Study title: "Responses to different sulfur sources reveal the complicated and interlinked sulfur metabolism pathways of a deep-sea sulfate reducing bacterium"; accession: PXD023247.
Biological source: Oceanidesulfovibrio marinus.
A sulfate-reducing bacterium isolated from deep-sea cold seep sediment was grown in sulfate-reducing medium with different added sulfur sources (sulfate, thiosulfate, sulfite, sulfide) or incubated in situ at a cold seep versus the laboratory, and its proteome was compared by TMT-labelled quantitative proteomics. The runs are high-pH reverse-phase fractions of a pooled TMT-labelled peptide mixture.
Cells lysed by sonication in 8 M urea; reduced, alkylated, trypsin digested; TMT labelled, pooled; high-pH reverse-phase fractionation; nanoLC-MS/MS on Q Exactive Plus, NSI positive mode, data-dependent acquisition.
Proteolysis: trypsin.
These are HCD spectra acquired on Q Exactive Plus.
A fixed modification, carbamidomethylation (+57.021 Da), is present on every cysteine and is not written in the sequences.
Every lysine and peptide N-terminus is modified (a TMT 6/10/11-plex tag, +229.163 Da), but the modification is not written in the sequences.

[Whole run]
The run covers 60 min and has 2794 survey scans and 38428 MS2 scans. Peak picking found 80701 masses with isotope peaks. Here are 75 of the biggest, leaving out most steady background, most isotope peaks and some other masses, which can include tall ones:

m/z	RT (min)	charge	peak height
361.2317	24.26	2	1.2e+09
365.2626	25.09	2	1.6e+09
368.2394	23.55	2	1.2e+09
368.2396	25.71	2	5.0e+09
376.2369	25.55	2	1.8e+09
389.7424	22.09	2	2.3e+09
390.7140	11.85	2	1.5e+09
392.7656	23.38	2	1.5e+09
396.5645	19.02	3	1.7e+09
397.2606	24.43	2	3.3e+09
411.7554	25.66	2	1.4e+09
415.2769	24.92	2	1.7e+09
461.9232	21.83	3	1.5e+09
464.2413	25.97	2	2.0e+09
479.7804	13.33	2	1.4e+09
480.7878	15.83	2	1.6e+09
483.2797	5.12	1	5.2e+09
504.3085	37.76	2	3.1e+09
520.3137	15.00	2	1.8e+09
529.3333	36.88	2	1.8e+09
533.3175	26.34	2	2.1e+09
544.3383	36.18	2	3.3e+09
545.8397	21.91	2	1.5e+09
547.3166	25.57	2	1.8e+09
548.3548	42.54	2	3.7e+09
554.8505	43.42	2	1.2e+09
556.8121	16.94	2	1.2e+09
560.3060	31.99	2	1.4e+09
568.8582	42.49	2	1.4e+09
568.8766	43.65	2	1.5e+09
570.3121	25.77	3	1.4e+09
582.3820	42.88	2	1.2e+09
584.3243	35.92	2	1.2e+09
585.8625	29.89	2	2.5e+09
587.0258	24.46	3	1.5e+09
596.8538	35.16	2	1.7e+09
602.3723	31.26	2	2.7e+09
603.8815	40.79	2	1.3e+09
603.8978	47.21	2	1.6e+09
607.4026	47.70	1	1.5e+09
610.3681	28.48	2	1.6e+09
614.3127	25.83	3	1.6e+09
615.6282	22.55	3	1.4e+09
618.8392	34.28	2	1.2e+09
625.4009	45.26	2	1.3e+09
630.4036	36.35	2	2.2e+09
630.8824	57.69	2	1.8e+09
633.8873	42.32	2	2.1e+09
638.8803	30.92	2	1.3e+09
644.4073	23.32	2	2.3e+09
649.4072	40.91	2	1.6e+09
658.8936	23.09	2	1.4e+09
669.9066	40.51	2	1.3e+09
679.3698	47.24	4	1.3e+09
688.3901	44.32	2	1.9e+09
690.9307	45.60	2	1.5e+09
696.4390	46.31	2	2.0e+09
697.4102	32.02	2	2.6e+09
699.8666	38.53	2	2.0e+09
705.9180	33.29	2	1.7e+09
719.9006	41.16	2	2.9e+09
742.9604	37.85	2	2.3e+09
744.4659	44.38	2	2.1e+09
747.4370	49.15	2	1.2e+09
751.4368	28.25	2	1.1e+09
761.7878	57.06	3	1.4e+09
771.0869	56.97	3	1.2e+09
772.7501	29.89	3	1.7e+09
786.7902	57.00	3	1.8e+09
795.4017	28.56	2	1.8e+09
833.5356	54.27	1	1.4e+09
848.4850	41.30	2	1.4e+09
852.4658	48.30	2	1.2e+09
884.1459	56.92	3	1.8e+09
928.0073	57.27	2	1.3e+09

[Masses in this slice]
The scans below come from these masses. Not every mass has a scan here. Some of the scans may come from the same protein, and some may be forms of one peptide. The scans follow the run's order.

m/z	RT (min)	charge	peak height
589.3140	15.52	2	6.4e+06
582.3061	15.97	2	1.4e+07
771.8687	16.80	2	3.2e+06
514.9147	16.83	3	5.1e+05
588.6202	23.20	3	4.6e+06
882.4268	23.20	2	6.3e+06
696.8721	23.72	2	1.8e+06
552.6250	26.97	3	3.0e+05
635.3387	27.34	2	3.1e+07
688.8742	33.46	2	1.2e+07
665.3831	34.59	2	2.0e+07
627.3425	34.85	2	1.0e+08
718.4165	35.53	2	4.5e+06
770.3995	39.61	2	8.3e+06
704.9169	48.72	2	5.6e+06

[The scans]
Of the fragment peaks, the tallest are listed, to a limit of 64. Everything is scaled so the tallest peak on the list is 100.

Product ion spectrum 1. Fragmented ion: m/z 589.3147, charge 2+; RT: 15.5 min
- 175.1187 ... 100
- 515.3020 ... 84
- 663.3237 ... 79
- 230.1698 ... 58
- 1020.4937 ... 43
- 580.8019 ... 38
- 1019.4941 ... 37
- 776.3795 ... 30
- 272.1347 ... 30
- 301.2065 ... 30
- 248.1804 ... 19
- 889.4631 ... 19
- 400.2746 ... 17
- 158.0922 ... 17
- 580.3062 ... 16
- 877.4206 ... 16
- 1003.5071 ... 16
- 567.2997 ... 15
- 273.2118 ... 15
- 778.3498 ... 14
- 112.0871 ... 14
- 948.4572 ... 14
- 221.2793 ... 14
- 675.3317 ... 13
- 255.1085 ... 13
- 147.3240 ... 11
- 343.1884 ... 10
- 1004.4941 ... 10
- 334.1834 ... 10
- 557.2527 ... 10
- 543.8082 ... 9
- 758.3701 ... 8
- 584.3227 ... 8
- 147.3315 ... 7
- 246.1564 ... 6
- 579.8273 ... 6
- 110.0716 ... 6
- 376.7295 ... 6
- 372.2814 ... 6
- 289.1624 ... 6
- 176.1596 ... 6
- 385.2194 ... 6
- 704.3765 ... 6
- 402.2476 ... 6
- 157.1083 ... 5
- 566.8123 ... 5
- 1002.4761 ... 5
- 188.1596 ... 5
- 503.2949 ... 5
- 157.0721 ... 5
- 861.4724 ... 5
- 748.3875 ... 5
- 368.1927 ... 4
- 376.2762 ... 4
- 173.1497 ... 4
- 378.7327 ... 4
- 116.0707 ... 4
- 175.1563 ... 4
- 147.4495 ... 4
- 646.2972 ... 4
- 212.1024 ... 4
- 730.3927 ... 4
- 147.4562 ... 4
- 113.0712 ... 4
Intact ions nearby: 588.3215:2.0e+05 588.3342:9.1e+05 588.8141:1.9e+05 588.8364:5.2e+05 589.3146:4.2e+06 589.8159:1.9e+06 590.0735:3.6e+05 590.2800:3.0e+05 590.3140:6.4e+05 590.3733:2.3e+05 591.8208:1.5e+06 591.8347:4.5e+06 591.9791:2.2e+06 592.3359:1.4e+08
What each peak is:
m/z 175.1187: y1 +R
m/z 289.1624: y2 +N
m/z 402.2476: y3 +L
m/z 503.2949: y4 +T
m/z 663.3237: y5 +C
m/z 778.3498: y6 +D
m/z 877.4206: y7 +V
m/z 301.2065: b1 +A
m/z 400.2746: b2 +V
m/z 515.3020: b3 +D
m/z 675.3317: b4 +C
m/z 776.3795: b5 +T
m/z 889.4631: b6 +L
m/z 1003.5071: b7 +N
m/z 157.1083: y1-H2O
m/z 158.0922: y1-NH3
m/z 272.1347: y2-NH3
m/z 385.2194: y3-NH3
m/z 646.2972: y5-NH3
m/z 758.3701: b5-H2O
m/z 273.2118: a1
m/z 372.2814: a2
m/z 748.3875: a5
m/z 861.4724: a6
m/z 580.3062: parent-H2O++
m/z 580.8019: parent-NH3++
m/z 112.0871: immonium R-NH3
m/z 230.1698: whole tag
First choice: AVDCTLNR
Chance of being right: 99%
From: Aspartyl/glutamyl-tRNA(Asn/Gln) amidotransferase subunit B (gatB, A0A6P1ZJX9)

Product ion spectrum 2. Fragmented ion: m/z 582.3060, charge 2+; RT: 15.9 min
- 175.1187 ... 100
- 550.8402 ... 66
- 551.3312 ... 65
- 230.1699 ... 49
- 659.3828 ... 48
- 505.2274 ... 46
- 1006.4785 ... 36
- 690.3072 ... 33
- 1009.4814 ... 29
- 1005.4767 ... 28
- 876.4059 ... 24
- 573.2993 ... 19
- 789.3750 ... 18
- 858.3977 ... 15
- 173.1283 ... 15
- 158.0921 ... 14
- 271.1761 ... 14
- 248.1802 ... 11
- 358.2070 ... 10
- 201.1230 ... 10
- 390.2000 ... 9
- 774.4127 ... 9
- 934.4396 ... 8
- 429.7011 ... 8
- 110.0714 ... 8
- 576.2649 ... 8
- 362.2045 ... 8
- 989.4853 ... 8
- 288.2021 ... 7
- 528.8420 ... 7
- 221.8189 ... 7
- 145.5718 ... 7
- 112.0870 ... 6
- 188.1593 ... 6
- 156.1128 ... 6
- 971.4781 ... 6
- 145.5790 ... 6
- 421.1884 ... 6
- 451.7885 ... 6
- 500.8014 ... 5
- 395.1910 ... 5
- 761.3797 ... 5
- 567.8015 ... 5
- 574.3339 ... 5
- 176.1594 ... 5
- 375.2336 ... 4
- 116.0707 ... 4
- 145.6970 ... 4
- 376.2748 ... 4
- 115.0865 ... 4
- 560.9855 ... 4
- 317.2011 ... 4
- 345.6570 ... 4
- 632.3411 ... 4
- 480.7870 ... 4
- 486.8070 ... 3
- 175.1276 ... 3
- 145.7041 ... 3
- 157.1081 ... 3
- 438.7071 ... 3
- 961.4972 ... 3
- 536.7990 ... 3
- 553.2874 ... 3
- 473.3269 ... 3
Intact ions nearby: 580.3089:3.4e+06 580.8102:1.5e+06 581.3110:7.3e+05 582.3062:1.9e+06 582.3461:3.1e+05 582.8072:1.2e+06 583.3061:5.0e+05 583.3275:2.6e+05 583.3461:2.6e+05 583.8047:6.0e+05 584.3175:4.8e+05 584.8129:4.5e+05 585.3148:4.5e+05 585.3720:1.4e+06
What each peak is:
m/z 175.1187: y1 +R
m/z 288.2021: y2 +I
m/z 375.2336: y3 +S
m/z 659.3828: y6 +ANV
m/z 774.4127: y7 +D
m/z 390.2000: b1 +C
m/z 505.2274: b2 +D
m/z 576.2649: b3 +A
m/z 690.3072: b4 +N
m/z 789.3750: b5 +V
m/z 876.4059: b6 +S
m/z 989.4853: b7 +I
m/z 157.1081: y1-H2O
m/z 158.0921: y1-NH3
m/z 271.1761: y2-NH3
m/z 358.2070: y3-NH3
m/z 858.3977: b6-H2O
m/z 971.4781: b7-H2O
m/z 362.2045: a1
m/z 761.3797: a5
m/z 961.4972: a7
m/z 573.2993: parent-H2O++
m/z 173.1283: internal SI-CO
m/z 201.1230: internal SI
m/z 112.0870: immonium R-NH3
m/z 230.1699: whole tag
First choice: CDANVSIR
Chance of being right: 99%
From: Aspartyl/glutamyl-tRNA(Asn/Gln) amidotransferase subunit B (gatB, A0A6P1ZJX9)

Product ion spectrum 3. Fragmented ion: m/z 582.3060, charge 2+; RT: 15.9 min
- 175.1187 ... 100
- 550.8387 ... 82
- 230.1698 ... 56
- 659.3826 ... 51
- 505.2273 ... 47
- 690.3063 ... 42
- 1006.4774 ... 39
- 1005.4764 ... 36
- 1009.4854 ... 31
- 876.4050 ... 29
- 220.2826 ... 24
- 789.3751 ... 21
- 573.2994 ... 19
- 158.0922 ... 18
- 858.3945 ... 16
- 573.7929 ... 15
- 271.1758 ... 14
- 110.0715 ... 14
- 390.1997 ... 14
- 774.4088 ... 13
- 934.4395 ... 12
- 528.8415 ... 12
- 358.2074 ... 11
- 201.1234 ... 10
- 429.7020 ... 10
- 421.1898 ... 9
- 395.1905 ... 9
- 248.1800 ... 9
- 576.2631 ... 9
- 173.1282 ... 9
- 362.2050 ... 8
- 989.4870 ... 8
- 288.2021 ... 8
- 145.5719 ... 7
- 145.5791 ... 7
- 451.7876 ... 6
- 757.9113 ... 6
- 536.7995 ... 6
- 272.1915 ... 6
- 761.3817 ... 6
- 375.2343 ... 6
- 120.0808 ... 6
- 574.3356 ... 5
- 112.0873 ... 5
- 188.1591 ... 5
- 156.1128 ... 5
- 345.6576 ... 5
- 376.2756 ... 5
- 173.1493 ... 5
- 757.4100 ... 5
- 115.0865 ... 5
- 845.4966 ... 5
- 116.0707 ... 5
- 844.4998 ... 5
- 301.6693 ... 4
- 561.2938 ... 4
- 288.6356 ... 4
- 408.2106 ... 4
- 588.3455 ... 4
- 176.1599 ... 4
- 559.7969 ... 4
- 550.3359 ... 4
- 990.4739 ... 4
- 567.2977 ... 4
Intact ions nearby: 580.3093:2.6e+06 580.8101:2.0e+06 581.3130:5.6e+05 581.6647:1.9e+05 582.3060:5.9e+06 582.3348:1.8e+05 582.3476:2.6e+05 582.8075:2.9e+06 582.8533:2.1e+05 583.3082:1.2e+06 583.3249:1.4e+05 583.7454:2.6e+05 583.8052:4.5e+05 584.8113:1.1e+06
Same precursor as scan 2 and at about the same time. Shared peaks include scan 2's b5, b6, b7, y1, y2, y3, y6 and y7.
What each peak is:
m/z 175.1187: y1 +R
m/z 288.2021: y2 +I
m/z 375.2343: y3 +S
m/z 588.3455: y5 +NV
m/z 659.3826: y6 +A
m/z 774.4088: y7 +D
m/z 390.1997: b1 +C
m/z 505.2273: b2 +D
m/z 576.2631: b3 +A
m/z 690.3063: b4 +N
m/z 789.3751: b5 +V
m/z 876.4050: b6 +S
m/z 989.4870: b7 +I
m/z 158.0922: y1-NH3
m/z 271.1758: y2-NH3
m/z 358.2074: y3-NH3
m/z 858.3945: b6-H2O
m/z 362.2050: a1
m/z 761.3817: a5
m/z 573.2994: parent-H2O++
m/z 573.7929: parent-NH3++
m/z 173.1282: internal SI-CO
m/z 201.1234: internal SI
m/z 112.0873: immonium R-NH3
m/z 230.1698: whole tag
First choice: CDANVSIR
Chance of being right: 99%
From: Aspartyl/glutamyl-tRNA(Asn/Gln) amidotransferase subunit B (gatB, A0A6P1ZJX9)

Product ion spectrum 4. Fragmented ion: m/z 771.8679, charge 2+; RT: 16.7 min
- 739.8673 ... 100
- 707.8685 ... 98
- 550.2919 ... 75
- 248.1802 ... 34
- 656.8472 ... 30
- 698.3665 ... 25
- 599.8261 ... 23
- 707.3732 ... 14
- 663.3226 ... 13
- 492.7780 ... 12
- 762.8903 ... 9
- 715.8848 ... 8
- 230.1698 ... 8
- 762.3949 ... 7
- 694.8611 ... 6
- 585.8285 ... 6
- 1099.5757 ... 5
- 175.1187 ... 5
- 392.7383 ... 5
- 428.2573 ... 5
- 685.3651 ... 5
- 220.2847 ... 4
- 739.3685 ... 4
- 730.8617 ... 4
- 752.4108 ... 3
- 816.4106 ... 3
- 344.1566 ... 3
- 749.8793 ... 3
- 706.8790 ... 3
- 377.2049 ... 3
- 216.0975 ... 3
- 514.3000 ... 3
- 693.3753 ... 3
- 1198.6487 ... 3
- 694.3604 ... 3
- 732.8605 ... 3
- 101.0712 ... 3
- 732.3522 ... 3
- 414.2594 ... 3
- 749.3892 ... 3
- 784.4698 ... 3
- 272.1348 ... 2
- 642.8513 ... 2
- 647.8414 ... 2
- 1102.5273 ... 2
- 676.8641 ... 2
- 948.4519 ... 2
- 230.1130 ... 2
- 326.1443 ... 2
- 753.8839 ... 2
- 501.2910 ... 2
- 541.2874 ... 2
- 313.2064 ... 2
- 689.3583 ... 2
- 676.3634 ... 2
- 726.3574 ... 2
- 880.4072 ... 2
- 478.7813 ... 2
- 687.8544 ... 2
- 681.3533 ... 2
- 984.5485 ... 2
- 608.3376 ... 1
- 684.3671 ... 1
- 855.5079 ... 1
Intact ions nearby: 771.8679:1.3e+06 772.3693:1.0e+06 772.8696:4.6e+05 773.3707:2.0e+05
Against scan 1, the neutral mass is about 365.11 Da heavier. The peaks in common include that scan's y1 and y5. Moved by the same mass: that scan's b3 to 880.4072 (b6 here).
What each peak is:
m/z 175.1187: y1 +R
m/z 663.3226: y5
m/z 948.4519: y8 +AVD
m/z 377.2049: b1 +M[Oxidation]
m/z 880.4072: b6
m/z 272.1348: y2-NH3
m/z 1102.5273: y10-CH4SO
m/z 816.4106: b6-CH4SO
m/z 739.8673: parent-CH4SO++
m/z 230.1698: whole tag
First choice: M[Oxidation]AM[Oxidation]AVDCTLNR
Chance of being right: 90%
From: Aspartyl/glutamyl-tRNA(Asn/Gln) amidotransferase subunit B (gatB, A0A6P1ZJX9)

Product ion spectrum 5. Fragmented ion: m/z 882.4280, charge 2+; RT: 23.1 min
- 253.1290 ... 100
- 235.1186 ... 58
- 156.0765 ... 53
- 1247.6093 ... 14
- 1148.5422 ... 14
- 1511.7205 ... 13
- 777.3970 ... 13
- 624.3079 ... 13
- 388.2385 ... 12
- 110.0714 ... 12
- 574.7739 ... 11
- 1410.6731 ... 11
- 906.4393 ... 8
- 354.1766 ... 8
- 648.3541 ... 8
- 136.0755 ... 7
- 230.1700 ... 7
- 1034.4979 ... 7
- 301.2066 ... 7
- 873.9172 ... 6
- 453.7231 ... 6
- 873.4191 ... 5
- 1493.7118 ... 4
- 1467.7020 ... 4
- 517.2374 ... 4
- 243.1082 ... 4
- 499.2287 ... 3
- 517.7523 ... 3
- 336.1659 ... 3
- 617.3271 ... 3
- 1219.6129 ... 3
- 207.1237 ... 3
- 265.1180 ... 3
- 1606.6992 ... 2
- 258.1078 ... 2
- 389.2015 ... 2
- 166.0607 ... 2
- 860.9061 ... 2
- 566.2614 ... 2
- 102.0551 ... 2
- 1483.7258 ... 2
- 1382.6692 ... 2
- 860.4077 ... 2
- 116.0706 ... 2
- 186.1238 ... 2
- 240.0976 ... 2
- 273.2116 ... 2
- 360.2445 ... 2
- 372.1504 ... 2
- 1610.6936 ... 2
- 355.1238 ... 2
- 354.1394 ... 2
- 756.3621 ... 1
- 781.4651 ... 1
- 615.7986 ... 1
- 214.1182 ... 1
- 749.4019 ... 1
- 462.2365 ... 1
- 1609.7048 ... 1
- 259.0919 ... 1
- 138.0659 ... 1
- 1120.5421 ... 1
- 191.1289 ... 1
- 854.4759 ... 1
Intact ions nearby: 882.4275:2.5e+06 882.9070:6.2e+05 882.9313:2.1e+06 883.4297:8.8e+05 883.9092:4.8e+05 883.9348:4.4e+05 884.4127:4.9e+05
What each peak is:
m/z 156.0765: y1 +H
m/z 253.1290: y2 +P
m/z 354.1766: y3 +T
m/z 517.2374: y4 +Y
m/z 301.2066: b1 +A
m/z 388.2385: b2 +S
m/z 648.3541: b4 +PY
m/z 777.3970: b5 +E
m/z 906.4393: b6 +E
m/z 1034.4979: b7 +Q
m/z 1148.5422: b8 +N
m/z 1247.6093: b9 +V
m/z 1410.6731: b10 +Y
m/z 1511.7205: b11 +T
m/z 138.0659: y1-H2O
m/z 235.1186: y2-H2O
m/z 336.1659: y3-H2O
m/z 499.2287: y4-H2O
m/z 1493.7118: b11-H2O
m/z 273.2116: a1
m/z 360.2445: a2
m/z 749.4019: a5
m/z 1120.5421: a8
m/z 1219.6129: a9
m/z 1382.6692: a10
m/z 1483.7258: a11
m/z 873.4191: parent-H2O++
m/z 873.9172: parent-NH3++
m/z 186.1238: internal NV-CO
m/z 214.1182: internal NV
m/z 240.0976: internal EQ-H2O
m/z 243.1082: internal QN
m/z 258.1078: internal EQ
m/z 259.0919: internal EE
m/z 265.1180: internal YT
m/z 354.1394: internal EQN-H2O
m/z 372.1504: internal EQN
m/z 102.0551: immonium E
m/z 110.0714: immonium H
m/z 136.0755: immonium Y
m/z 230.1700: whole tag
First choice: ASPYEEQNVYTPH
Chance of being right: 99%
From: Biotin attachment protein (E8L03_05445, A0ABX6NCS3)

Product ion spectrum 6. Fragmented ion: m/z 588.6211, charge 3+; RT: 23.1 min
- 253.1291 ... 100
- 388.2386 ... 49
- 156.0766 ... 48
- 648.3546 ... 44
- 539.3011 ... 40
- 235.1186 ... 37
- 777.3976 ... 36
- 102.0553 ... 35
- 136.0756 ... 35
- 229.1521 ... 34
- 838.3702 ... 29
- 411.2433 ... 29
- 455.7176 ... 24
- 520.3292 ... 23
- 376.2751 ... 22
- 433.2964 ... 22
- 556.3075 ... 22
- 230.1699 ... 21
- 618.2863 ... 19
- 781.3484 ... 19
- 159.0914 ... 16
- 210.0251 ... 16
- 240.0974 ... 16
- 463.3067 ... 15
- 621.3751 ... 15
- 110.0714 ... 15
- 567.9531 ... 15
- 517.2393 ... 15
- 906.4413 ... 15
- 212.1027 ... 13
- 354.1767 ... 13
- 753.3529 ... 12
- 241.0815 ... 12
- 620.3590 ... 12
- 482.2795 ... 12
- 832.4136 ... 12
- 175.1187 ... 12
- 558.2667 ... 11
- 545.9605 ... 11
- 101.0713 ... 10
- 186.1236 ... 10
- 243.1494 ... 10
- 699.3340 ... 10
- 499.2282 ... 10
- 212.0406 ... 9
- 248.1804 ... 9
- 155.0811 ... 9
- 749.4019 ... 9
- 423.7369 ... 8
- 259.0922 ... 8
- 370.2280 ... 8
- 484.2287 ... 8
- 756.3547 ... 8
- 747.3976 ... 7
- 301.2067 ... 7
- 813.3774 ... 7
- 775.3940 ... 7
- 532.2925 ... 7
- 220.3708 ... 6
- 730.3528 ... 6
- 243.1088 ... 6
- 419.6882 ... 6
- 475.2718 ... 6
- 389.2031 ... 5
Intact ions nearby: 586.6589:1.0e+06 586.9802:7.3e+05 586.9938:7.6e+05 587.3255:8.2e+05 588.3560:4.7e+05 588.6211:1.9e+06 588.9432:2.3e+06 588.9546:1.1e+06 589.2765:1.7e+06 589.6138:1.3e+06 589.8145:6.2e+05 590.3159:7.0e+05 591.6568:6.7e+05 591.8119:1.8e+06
The same neutral mass as scan 5, in a different charge state and at about the same time. The peaks in common include scan 5's b2, b4, b5, b6, y1, y2, y3 and y4.
What each peak is:
m/z 156.0766: y1 +H
m/z 253.1291: y2 +P
m/z 354.1767: y3 +T
m/z 517.2393: y4 +Y
m/z 730.3528: y6 +NV
m/z 301.2067: b1 +A
m/z 388.2386: b2 +S
m/z 648.3546: b4 +PY
m/z 777.3976: b5 +E
m/z 906.4413: b6 +E
m/z 235.1186: y2-H2O
m/z 499.2282: y4-H2O
m/z 370.2280: b2-H2O
m/z 620.3590: a4
m/z 749.4019: a5
m/z 101.0713: immonium Q
m/z 102.0553: immonium E
m/z 110.0714: immonium H
m/z 136.0756: immonium Y
m/z 230.1699: whole tag
First choice: ASPYEEQNVYTPH
Chance of being right: 99%
From: Biotin attachment protein (E8L03_05445, A0ABX6NCS3)

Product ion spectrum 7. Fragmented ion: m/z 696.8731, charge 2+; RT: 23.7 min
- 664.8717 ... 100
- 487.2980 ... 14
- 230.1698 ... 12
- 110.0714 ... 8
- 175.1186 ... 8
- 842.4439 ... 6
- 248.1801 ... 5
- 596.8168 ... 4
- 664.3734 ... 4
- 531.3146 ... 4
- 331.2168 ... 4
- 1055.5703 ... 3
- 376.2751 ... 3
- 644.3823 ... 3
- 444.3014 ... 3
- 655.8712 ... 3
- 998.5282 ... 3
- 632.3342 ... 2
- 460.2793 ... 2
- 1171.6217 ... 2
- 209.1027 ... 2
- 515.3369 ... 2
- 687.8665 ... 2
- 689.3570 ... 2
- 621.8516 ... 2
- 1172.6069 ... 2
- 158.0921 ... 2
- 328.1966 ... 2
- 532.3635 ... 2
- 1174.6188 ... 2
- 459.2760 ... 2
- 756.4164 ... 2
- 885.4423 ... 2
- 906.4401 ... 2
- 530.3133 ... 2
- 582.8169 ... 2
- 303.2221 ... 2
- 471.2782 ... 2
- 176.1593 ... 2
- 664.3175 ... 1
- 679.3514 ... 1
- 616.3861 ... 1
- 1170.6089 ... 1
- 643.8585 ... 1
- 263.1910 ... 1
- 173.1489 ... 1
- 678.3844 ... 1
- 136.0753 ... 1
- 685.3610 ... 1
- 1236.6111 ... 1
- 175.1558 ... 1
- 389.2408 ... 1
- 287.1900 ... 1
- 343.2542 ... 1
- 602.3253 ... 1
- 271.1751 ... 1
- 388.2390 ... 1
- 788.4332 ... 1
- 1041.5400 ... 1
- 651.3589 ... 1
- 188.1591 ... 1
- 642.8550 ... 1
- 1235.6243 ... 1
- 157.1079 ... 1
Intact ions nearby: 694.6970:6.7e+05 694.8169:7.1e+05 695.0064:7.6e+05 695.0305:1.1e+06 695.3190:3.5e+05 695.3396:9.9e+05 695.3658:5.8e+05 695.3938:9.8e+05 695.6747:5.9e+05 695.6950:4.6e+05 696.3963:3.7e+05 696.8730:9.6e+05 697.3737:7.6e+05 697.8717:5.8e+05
What each peak is:
m/z 175.1186: y1 +R
m/z 487.2980: y5
m/z 602.3253: y6 +D
m/z 331.2168: b1 +T
m/z 444.3014: b2 +L
m/z 515.3369: b3 +A
m/z 644.3823: b4 +E
m/z 906.4401: b6 +M[Oxidation]D
m/z 157.1079: y1-H2O
m/z 158.0921: y1-NH3
m/z 271.1751: y2-NH3
m/z 328.1966: y3-NH3
m/z 685.3610: y7-CH4SO
m/z 885.4423: y9-CH4SO
m/z 998.5282: y10-CH4SO
m/z 842.4439: b6-CH4SO
m/z 1041.5400: b9-CH4SO
m/z 303.2221: a1
m/z 616.3861: a4
m/z 664.8717: parent-CH4SO++
m/z 687.8665: parent-H2O++
m/z 230.1698: whole tag
First choice: TLAEM[Oxidation]DAAGLR
Chance of being right: 99%
From: Probable endonuclease 4 (nfo, A0ABX6NF91)

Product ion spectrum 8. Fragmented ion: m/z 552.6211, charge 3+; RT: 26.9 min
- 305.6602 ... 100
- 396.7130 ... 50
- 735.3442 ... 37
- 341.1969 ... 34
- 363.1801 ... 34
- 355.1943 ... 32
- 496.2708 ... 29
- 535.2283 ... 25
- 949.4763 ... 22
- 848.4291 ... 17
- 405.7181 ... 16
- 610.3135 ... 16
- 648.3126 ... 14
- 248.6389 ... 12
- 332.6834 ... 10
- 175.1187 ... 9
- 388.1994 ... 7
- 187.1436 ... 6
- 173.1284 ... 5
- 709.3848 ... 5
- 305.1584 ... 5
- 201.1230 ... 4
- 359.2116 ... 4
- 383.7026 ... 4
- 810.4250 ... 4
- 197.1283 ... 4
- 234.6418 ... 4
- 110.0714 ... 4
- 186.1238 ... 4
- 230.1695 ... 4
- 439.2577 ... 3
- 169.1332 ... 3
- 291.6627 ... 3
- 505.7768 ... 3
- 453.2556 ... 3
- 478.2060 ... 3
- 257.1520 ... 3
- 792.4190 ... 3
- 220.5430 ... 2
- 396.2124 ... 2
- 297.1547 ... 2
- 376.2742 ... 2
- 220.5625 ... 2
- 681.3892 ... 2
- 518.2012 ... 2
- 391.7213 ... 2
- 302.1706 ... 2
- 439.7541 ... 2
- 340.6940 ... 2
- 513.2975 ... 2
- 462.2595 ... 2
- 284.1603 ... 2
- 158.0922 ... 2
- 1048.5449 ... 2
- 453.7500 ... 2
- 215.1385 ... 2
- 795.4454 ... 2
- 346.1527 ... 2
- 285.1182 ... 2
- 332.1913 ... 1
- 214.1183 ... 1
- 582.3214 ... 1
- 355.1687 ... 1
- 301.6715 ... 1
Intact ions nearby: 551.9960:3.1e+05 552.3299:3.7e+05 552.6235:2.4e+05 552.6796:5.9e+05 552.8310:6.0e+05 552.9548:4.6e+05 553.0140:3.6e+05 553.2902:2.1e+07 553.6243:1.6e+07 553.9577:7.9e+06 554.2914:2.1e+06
What each peak is: no ion series assigned
First choice: no peptide assigned

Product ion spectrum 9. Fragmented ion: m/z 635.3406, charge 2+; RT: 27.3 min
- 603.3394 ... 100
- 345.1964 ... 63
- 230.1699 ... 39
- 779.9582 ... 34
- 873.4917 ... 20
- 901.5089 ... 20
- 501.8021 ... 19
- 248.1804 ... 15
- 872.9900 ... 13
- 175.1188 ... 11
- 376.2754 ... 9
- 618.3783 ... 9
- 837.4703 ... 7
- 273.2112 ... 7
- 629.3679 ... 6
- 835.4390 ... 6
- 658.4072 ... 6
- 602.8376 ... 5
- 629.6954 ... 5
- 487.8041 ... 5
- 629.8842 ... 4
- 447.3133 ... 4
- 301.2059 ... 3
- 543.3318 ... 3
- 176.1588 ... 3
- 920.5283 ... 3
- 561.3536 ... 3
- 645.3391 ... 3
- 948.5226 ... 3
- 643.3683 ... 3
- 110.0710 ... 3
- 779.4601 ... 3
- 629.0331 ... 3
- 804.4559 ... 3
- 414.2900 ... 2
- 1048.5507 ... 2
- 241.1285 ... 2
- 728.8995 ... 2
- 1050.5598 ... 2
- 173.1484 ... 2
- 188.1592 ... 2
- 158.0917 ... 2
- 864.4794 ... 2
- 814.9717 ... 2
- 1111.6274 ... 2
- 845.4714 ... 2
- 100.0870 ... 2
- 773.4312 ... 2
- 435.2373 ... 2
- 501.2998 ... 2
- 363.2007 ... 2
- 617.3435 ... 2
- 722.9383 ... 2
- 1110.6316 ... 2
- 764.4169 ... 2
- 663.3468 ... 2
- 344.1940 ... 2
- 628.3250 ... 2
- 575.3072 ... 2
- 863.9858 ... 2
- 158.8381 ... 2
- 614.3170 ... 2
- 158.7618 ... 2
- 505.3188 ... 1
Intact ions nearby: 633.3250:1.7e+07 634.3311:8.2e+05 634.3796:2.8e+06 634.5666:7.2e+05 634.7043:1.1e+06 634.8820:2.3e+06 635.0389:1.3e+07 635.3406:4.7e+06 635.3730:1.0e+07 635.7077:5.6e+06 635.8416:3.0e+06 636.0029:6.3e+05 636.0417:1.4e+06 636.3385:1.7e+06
What each peak is:
m/z 175.1188: y1 +R
m/z 435.2373: y3 +IM[Oxidation]
m/z 301.2059: b1 +A
m/z 414.2900: b2 +I
m/z 543.3318: b3 +E
m/z 835.4390: b5 +YE
m/z 948.5226: b6 +I
m/z 158.0917: y1-NH3
m/z 663.3468: y5-CH4SO
m/z 273.2112: a1
m/z 920.5283: a6
m/z 603.3394: parent-CH4SO++
m/z 230.1699: whole tag
First choice: AIEYEIM[Oxidation]R
Chance of being right: 90%
From: Aspartyl/glutamyl-tRNA(Asn/Gln) amidotransferase subunit B (gatB, A0A6P1ZJX9)

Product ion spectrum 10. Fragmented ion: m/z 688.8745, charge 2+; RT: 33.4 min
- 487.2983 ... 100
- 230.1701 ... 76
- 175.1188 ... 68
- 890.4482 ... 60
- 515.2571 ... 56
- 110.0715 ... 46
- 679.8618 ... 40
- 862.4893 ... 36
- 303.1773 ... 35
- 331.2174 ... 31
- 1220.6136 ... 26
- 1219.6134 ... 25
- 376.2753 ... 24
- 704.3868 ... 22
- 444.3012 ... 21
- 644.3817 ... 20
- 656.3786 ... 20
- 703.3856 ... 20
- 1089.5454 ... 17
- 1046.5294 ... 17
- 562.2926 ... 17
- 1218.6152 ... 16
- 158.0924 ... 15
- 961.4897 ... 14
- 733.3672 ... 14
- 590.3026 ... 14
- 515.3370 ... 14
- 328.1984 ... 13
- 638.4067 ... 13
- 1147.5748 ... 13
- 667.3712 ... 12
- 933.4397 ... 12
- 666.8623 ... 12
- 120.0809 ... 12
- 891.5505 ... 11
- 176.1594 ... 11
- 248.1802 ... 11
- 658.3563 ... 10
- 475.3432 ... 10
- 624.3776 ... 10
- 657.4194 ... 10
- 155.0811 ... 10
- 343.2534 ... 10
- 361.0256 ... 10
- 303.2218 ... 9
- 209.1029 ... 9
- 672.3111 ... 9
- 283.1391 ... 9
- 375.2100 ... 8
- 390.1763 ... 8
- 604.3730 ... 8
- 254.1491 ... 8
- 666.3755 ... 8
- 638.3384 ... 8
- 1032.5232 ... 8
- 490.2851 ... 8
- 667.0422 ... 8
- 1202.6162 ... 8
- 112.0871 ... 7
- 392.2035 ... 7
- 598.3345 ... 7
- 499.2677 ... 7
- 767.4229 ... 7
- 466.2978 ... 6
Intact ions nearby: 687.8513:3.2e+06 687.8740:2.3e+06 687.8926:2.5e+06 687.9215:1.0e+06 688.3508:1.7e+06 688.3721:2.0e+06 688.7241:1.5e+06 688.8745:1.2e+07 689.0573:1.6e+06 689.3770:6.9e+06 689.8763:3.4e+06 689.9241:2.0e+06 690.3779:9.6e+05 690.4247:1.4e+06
Compared with scan 7, this peptide measures about 16.00 Da lighter. Recurring here: scan 7's b1, b2, b3, b4, y1 and y5. Shifted by that mass: that scan's b6 to 890.4482.
What each peak is:
m/z 175.1188: y1 +R
m/z 487.2983: y5
m/z 733.3672: y7 +MD
m/z 933.4397: y9 +AE
m/z 1046.5294: y10 +L
m/z 331.2174: b1 +T
m/z 444.3012: b2 +L
m/z 515.3370: b3 +A
m/z 644.3817: b4 +E
m/z 890.4482: b6 +MD
m/z 961.4897: b7 +A
m/z 1032.5232: b8 +A
m/z 1089.5454: b9 +G
m/z 158.0924: y1-NH3
m/z 328.1984: y3-NH3
m/z 515.2571: y10-NH3++
m/z 303.2218: a1
m/z 679.8618: parent-H2O++
m/z 112.0871: immonium R-NH3
m/z 230.1701: whole tag
First choice: TLAEMDAAGLR
Chance of being right: 99%
From: Probable endonuclease 4 (nfo, A0ABX6NF91)

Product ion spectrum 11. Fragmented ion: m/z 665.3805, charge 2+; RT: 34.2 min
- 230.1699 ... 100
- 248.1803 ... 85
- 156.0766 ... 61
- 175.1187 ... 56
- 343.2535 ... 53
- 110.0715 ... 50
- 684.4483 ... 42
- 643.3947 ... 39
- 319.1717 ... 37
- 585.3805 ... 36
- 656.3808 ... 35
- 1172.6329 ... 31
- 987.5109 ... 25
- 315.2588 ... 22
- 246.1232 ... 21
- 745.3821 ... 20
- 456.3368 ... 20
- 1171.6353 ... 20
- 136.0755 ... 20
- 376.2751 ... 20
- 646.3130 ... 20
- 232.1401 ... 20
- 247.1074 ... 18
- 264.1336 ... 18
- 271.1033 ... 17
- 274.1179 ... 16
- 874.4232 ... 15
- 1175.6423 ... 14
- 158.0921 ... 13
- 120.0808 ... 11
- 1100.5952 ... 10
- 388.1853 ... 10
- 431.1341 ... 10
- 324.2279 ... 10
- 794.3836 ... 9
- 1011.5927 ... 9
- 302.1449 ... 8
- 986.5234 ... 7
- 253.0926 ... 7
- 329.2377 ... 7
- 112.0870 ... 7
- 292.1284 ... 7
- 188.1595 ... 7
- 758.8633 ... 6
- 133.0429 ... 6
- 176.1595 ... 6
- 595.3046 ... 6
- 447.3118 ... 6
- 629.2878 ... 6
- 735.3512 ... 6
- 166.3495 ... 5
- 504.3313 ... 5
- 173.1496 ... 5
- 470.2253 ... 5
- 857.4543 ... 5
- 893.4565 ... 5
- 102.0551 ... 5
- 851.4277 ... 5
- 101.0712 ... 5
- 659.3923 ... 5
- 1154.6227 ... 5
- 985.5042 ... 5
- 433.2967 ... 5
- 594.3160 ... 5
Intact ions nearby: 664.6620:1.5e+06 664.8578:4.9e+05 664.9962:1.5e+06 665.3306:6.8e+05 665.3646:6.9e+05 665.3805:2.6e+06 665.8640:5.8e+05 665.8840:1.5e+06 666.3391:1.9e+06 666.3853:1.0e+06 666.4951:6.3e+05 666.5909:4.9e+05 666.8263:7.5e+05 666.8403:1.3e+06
What each peak is:
m/z 175.1187: y1 +R
m/z 319.1717: y3 +GS
m/z 646.3130: y6 +PTE
m/z 745.3821: y7 +V
m/z 874.4232: y8 +E
m/z 987.5109: y9 +I
m/z 343.2535: b1 +L
m/z 456.3368: b2 +I
m/z 585.3805: b3 +E
m/z 684.4483: b4 +V
m/z 1011.5927: b7 +PTE
m/z 158.0921: y1-NH3
m/z 302.1449: y3-NH3
m/z 629.2878: y6-NH3
m/z 315.2588: a1
m/z 656.3808: parent-H2O++
m/z 102.0551: immonium E
m/z 112.0870: immonium R-NH3
m/z 230.1699: whole tag
First choice: LIEVPTEGSR
Chance of being right: 99%
From: Uncharacterized protein (DQK91_08415, A0A6P1ZKZ8)

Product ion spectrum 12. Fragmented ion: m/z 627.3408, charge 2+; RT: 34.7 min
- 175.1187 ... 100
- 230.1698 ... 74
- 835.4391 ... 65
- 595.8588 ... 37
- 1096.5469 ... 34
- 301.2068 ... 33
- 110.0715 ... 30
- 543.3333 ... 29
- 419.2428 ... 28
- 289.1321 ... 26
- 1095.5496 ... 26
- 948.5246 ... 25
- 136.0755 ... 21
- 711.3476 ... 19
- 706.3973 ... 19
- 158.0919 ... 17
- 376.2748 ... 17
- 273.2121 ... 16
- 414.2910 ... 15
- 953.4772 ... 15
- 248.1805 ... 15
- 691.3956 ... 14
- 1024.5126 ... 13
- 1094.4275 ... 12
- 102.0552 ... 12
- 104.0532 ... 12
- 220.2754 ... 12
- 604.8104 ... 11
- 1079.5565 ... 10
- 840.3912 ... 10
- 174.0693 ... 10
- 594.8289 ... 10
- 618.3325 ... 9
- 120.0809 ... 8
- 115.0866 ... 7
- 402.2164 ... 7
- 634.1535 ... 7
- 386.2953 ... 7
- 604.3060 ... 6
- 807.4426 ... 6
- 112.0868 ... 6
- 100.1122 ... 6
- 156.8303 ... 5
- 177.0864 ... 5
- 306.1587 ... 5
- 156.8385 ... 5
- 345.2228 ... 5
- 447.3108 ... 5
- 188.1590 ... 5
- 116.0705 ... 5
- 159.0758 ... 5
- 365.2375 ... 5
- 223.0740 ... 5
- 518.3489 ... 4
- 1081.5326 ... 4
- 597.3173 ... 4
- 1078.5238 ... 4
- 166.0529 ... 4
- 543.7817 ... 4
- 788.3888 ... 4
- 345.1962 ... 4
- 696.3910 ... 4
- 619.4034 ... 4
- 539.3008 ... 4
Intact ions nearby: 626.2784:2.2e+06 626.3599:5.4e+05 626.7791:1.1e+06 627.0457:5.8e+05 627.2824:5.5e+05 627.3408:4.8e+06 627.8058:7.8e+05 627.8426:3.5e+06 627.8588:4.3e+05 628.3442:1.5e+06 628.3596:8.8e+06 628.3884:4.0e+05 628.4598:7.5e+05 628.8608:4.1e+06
Compared with scan 9, the neutral mass is about 16.00 Da lighter. Shared peaks include scan 9's b1, b2, b3, b5, b6 and y1. Moved by the same mass: that scan's y3 to 419.2428.
What each peak is:
m/z 175.1187: y1 +R
m/z 306.1587: y2 +M
m/z 419.2428: y3 +I
m/z 711.3476: y5 +YE
m/z 840.3912: y6 +E
m/z 953.4772: y7 +I
m/z 301.2068: b1 +A
m/z 414.2910: b2 +I
m/z 543.3333: b3 +E
m/z 706.3973: b4 +Y
m/z 835.4391: b5 +E
m/z 948.5246: b6 +I
m/z 1079.5565: b7 +M
m/z 158.0919: y1-NH3
m/z 289.1321: y2-NH3
m/z 402.2164: y3-NH3
m/z 273.2121: a1
m/z 386.2953: a2
m/z 807.4426: a5
m/z 618.3325: parent-H2O++
m/z 102.0552: immonium E
m/z 104.0532: immonium M
m/z 112.0868: immonium R-NH3
m/z 136.0755: immonium Y
m/z 230.1698: whole tag
First choice: AIEYEIMR
Chance of being right: 99%
From: Aspartyl/glutamyl-tRNA(Asn/Gln) amidotransferase subunit B (gatB, A0A6P1ZJX9)

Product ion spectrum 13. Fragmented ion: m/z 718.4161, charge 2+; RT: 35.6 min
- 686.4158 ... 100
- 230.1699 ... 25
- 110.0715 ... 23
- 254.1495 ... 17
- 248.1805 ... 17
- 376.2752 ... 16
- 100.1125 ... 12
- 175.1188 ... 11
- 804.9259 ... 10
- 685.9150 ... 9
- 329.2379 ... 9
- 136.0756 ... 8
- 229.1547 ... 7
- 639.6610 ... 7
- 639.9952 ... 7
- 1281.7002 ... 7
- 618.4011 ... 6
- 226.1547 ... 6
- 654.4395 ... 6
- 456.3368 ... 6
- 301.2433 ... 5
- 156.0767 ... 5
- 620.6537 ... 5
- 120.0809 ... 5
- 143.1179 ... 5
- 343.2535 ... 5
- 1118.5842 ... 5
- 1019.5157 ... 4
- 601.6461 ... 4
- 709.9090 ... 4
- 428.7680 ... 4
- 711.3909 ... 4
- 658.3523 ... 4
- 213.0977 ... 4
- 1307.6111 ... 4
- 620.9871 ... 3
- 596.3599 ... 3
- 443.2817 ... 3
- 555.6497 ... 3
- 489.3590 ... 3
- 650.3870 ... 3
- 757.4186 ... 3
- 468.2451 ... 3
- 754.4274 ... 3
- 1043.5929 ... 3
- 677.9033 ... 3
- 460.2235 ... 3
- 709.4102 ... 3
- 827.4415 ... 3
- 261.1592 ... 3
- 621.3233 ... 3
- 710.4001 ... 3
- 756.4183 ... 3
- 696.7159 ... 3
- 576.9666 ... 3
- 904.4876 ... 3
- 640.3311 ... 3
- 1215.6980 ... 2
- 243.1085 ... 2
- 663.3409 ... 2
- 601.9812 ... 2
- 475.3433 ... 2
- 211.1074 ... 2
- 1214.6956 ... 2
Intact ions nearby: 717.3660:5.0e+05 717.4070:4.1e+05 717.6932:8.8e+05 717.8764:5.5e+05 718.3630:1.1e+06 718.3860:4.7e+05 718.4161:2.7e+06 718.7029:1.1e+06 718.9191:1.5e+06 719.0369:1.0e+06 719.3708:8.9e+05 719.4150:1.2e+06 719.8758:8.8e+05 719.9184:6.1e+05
What each peak is:
m/z 376.2752: y1 +K
m/z 489.3590: y2 +L
m/z 618.4011: y3 +E
m/z 329.2379: b1 +V
m/z 443.2817: b2 +N
m/z 1043.5929: y7-CH4SO
m/z 754.4274: b5-CH4SO
m/z 301.2433: a1
m/z 686.4158: parent-CH4SO++
m/z 709.4102: parent-H2O++
m/z 230.1699: whole tag
m/z 709.9090: parent-H2O++ 13C
First choice: VNLM[Oxidation]DELK
Chance of being right: 90%
From: Signal recognition particle receptor FtsY (ftsY, A0ABX6NIW8)

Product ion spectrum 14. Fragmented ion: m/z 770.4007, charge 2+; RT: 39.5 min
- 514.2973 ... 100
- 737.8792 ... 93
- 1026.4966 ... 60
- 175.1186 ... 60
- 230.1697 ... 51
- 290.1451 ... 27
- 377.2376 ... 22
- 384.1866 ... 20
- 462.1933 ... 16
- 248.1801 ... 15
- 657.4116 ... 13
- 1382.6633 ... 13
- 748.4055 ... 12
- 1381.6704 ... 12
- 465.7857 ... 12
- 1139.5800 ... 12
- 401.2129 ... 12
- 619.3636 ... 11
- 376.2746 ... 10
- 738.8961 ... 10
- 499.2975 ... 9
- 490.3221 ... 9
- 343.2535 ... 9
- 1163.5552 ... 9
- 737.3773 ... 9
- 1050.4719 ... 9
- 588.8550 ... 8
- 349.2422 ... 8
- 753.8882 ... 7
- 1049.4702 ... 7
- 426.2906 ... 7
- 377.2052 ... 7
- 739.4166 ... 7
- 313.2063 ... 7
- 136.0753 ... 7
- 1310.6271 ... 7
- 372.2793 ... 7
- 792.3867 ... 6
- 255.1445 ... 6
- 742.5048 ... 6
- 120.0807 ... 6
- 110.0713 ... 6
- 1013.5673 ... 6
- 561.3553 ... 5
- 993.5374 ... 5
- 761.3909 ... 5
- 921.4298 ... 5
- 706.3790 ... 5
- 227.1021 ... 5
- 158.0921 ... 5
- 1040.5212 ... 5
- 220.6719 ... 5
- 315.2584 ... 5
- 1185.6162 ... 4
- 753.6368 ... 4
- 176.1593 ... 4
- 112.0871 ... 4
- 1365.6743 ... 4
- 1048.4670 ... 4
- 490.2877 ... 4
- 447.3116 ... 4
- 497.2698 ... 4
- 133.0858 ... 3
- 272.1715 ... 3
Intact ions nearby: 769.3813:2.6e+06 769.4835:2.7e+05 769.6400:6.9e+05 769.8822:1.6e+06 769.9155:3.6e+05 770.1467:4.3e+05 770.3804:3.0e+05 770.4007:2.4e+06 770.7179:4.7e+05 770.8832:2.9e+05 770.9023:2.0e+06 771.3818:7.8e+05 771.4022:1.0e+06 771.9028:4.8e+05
What each peak is:
m/z 175.1186: y1 +R
m/z 401.2129: y3 +PE
m/z 514.2973: y4 +L
m/z 792.3867: y6 +YD
m/z 921.4298: y7 +E
m/z 1050.4719: y8 +E
m/z 1163.5552: y9 +I
m/z 377.2376: b1 +F
m/z 490.3221: b2 +I
m/z 619.3636: b3 +E
m/z 748.4055: b4 +E
m/z 1026.4966: b6 +YD
m/z 1139.5800: b7 +L
m/z 1365.6743: b9 +PE
m/z 158.0921: y1-NH3
m/z 384.1866: y3-NH3
m/z 497.2698: y4-NH3
m/z 349.2422: a1
m/z 761.3909: parent-H2O++
m/z 227.1021: internal PE
m/z 112.0871: immonium R-NH3
m/z 120.0807: immonium F
m/z 136.0753: immonium Y
m/z 230.1697: whole tag
First choice: FIEEYDLPER
Chance of being right: 99%
From: Aspartyl/glutamyl-tRNA(Asn/Gln) amidotransferase subunit B (gatB, A0A6P1ZJX9)

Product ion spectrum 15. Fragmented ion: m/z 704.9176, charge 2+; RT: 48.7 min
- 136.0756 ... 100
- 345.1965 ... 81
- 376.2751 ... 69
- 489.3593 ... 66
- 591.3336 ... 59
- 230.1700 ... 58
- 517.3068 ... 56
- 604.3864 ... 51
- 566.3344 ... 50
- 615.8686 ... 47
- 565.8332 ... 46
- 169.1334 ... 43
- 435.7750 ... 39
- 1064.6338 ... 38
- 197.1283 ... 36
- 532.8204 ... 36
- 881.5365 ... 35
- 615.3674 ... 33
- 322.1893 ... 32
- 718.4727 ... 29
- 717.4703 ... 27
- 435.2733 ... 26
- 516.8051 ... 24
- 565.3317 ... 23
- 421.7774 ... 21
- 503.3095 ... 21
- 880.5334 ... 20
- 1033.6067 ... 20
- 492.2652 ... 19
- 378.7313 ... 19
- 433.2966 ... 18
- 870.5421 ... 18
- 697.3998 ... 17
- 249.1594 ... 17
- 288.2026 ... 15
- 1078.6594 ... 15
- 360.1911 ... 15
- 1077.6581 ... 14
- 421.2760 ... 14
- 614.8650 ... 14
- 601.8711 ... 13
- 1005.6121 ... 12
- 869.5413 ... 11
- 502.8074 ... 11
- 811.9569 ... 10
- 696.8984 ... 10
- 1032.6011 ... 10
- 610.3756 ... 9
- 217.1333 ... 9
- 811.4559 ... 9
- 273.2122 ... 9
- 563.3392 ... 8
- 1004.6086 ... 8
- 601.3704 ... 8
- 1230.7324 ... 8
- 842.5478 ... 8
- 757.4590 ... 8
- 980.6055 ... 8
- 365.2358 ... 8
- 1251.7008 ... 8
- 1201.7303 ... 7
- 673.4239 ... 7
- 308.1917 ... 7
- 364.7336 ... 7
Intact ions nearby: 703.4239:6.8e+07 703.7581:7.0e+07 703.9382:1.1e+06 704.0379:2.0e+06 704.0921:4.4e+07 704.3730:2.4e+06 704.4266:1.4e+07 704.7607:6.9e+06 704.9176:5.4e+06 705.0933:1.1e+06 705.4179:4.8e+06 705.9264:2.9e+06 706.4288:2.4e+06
What each peak is:
m/z 376.2751: y1 +K
m/z 610.3756: y3 +SF
m/z 1064.6338: y7
m/z 532.8204: y7++
m/z 345.1965: b1 +D
m/z 230.1700: whole tag
First choice: DPPFLSFK
Chance of being right: 95%
From: Uncharacterized protein (DQK91_14680, A0A6P1ZGC2)
Likely co-fragmented peptide: RQEILYPVYLDLK (3+, m/z 703.42): y2 489.3593, y3 604.3864, y4 717.4703, b5 869.5413, y5 880.5334, b6 1032.6011

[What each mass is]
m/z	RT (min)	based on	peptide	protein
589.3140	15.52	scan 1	AVDCTLNR	gatB
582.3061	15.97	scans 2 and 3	CDANVSIR	gatB
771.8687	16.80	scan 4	M[Oxidation]AM[Oxidation]AVDCTLNR	gatB
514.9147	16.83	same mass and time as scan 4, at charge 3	M[Oxidation]AM[Oxidation]AVDCTLNR	gatB
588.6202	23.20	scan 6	ASPYEEQNVYTPH	Biotin attachment protein (A0ABX6NCS3)
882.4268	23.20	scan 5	ASPYEEQNVYTPH	Biotin attachment protein (A0ABX6NCS3)
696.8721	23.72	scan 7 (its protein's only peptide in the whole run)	TLAEM[Oxidation]DAAGLR	nfo (rests on one peptide)
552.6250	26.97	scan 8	unassigned	-
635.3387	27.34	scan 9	AIEYEIM[Oxidation]R	gatB
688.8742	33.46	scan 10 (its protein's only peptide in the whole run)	TLAEMDAAGLR	nfo (rests on one peptide)
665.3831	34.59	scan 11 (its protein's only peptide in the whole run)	LIEVPTEGSR	Uncharacterized protein (A0A6P1ZKZ8) (rests on one peptide)
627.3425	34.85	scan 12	AIEYEIMR	gatB
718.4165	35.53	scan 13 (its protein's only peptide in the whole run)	VNLM[Oxidation]DELK	ftsY (rests on one peptide)
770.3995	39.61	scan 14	FIEEYDLPER	gatB
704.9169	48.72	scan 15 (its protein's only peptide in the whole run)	DPPFLSFK	Uncharacterized protein (A0A6P1ZGC2) (rests on one peptide)

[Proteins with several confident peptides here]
- Scans 1, 2, 3, 4, 9, 12 and 14: 5 peptides of Aspartyl/glutamyl-tRNA(Asn/Gln) amidotransferase subunit B (gatB, A0A6P1ZJX9). These scans cover residues 63-73, 194-201, 226-233 and 306-315 of its 477 residues.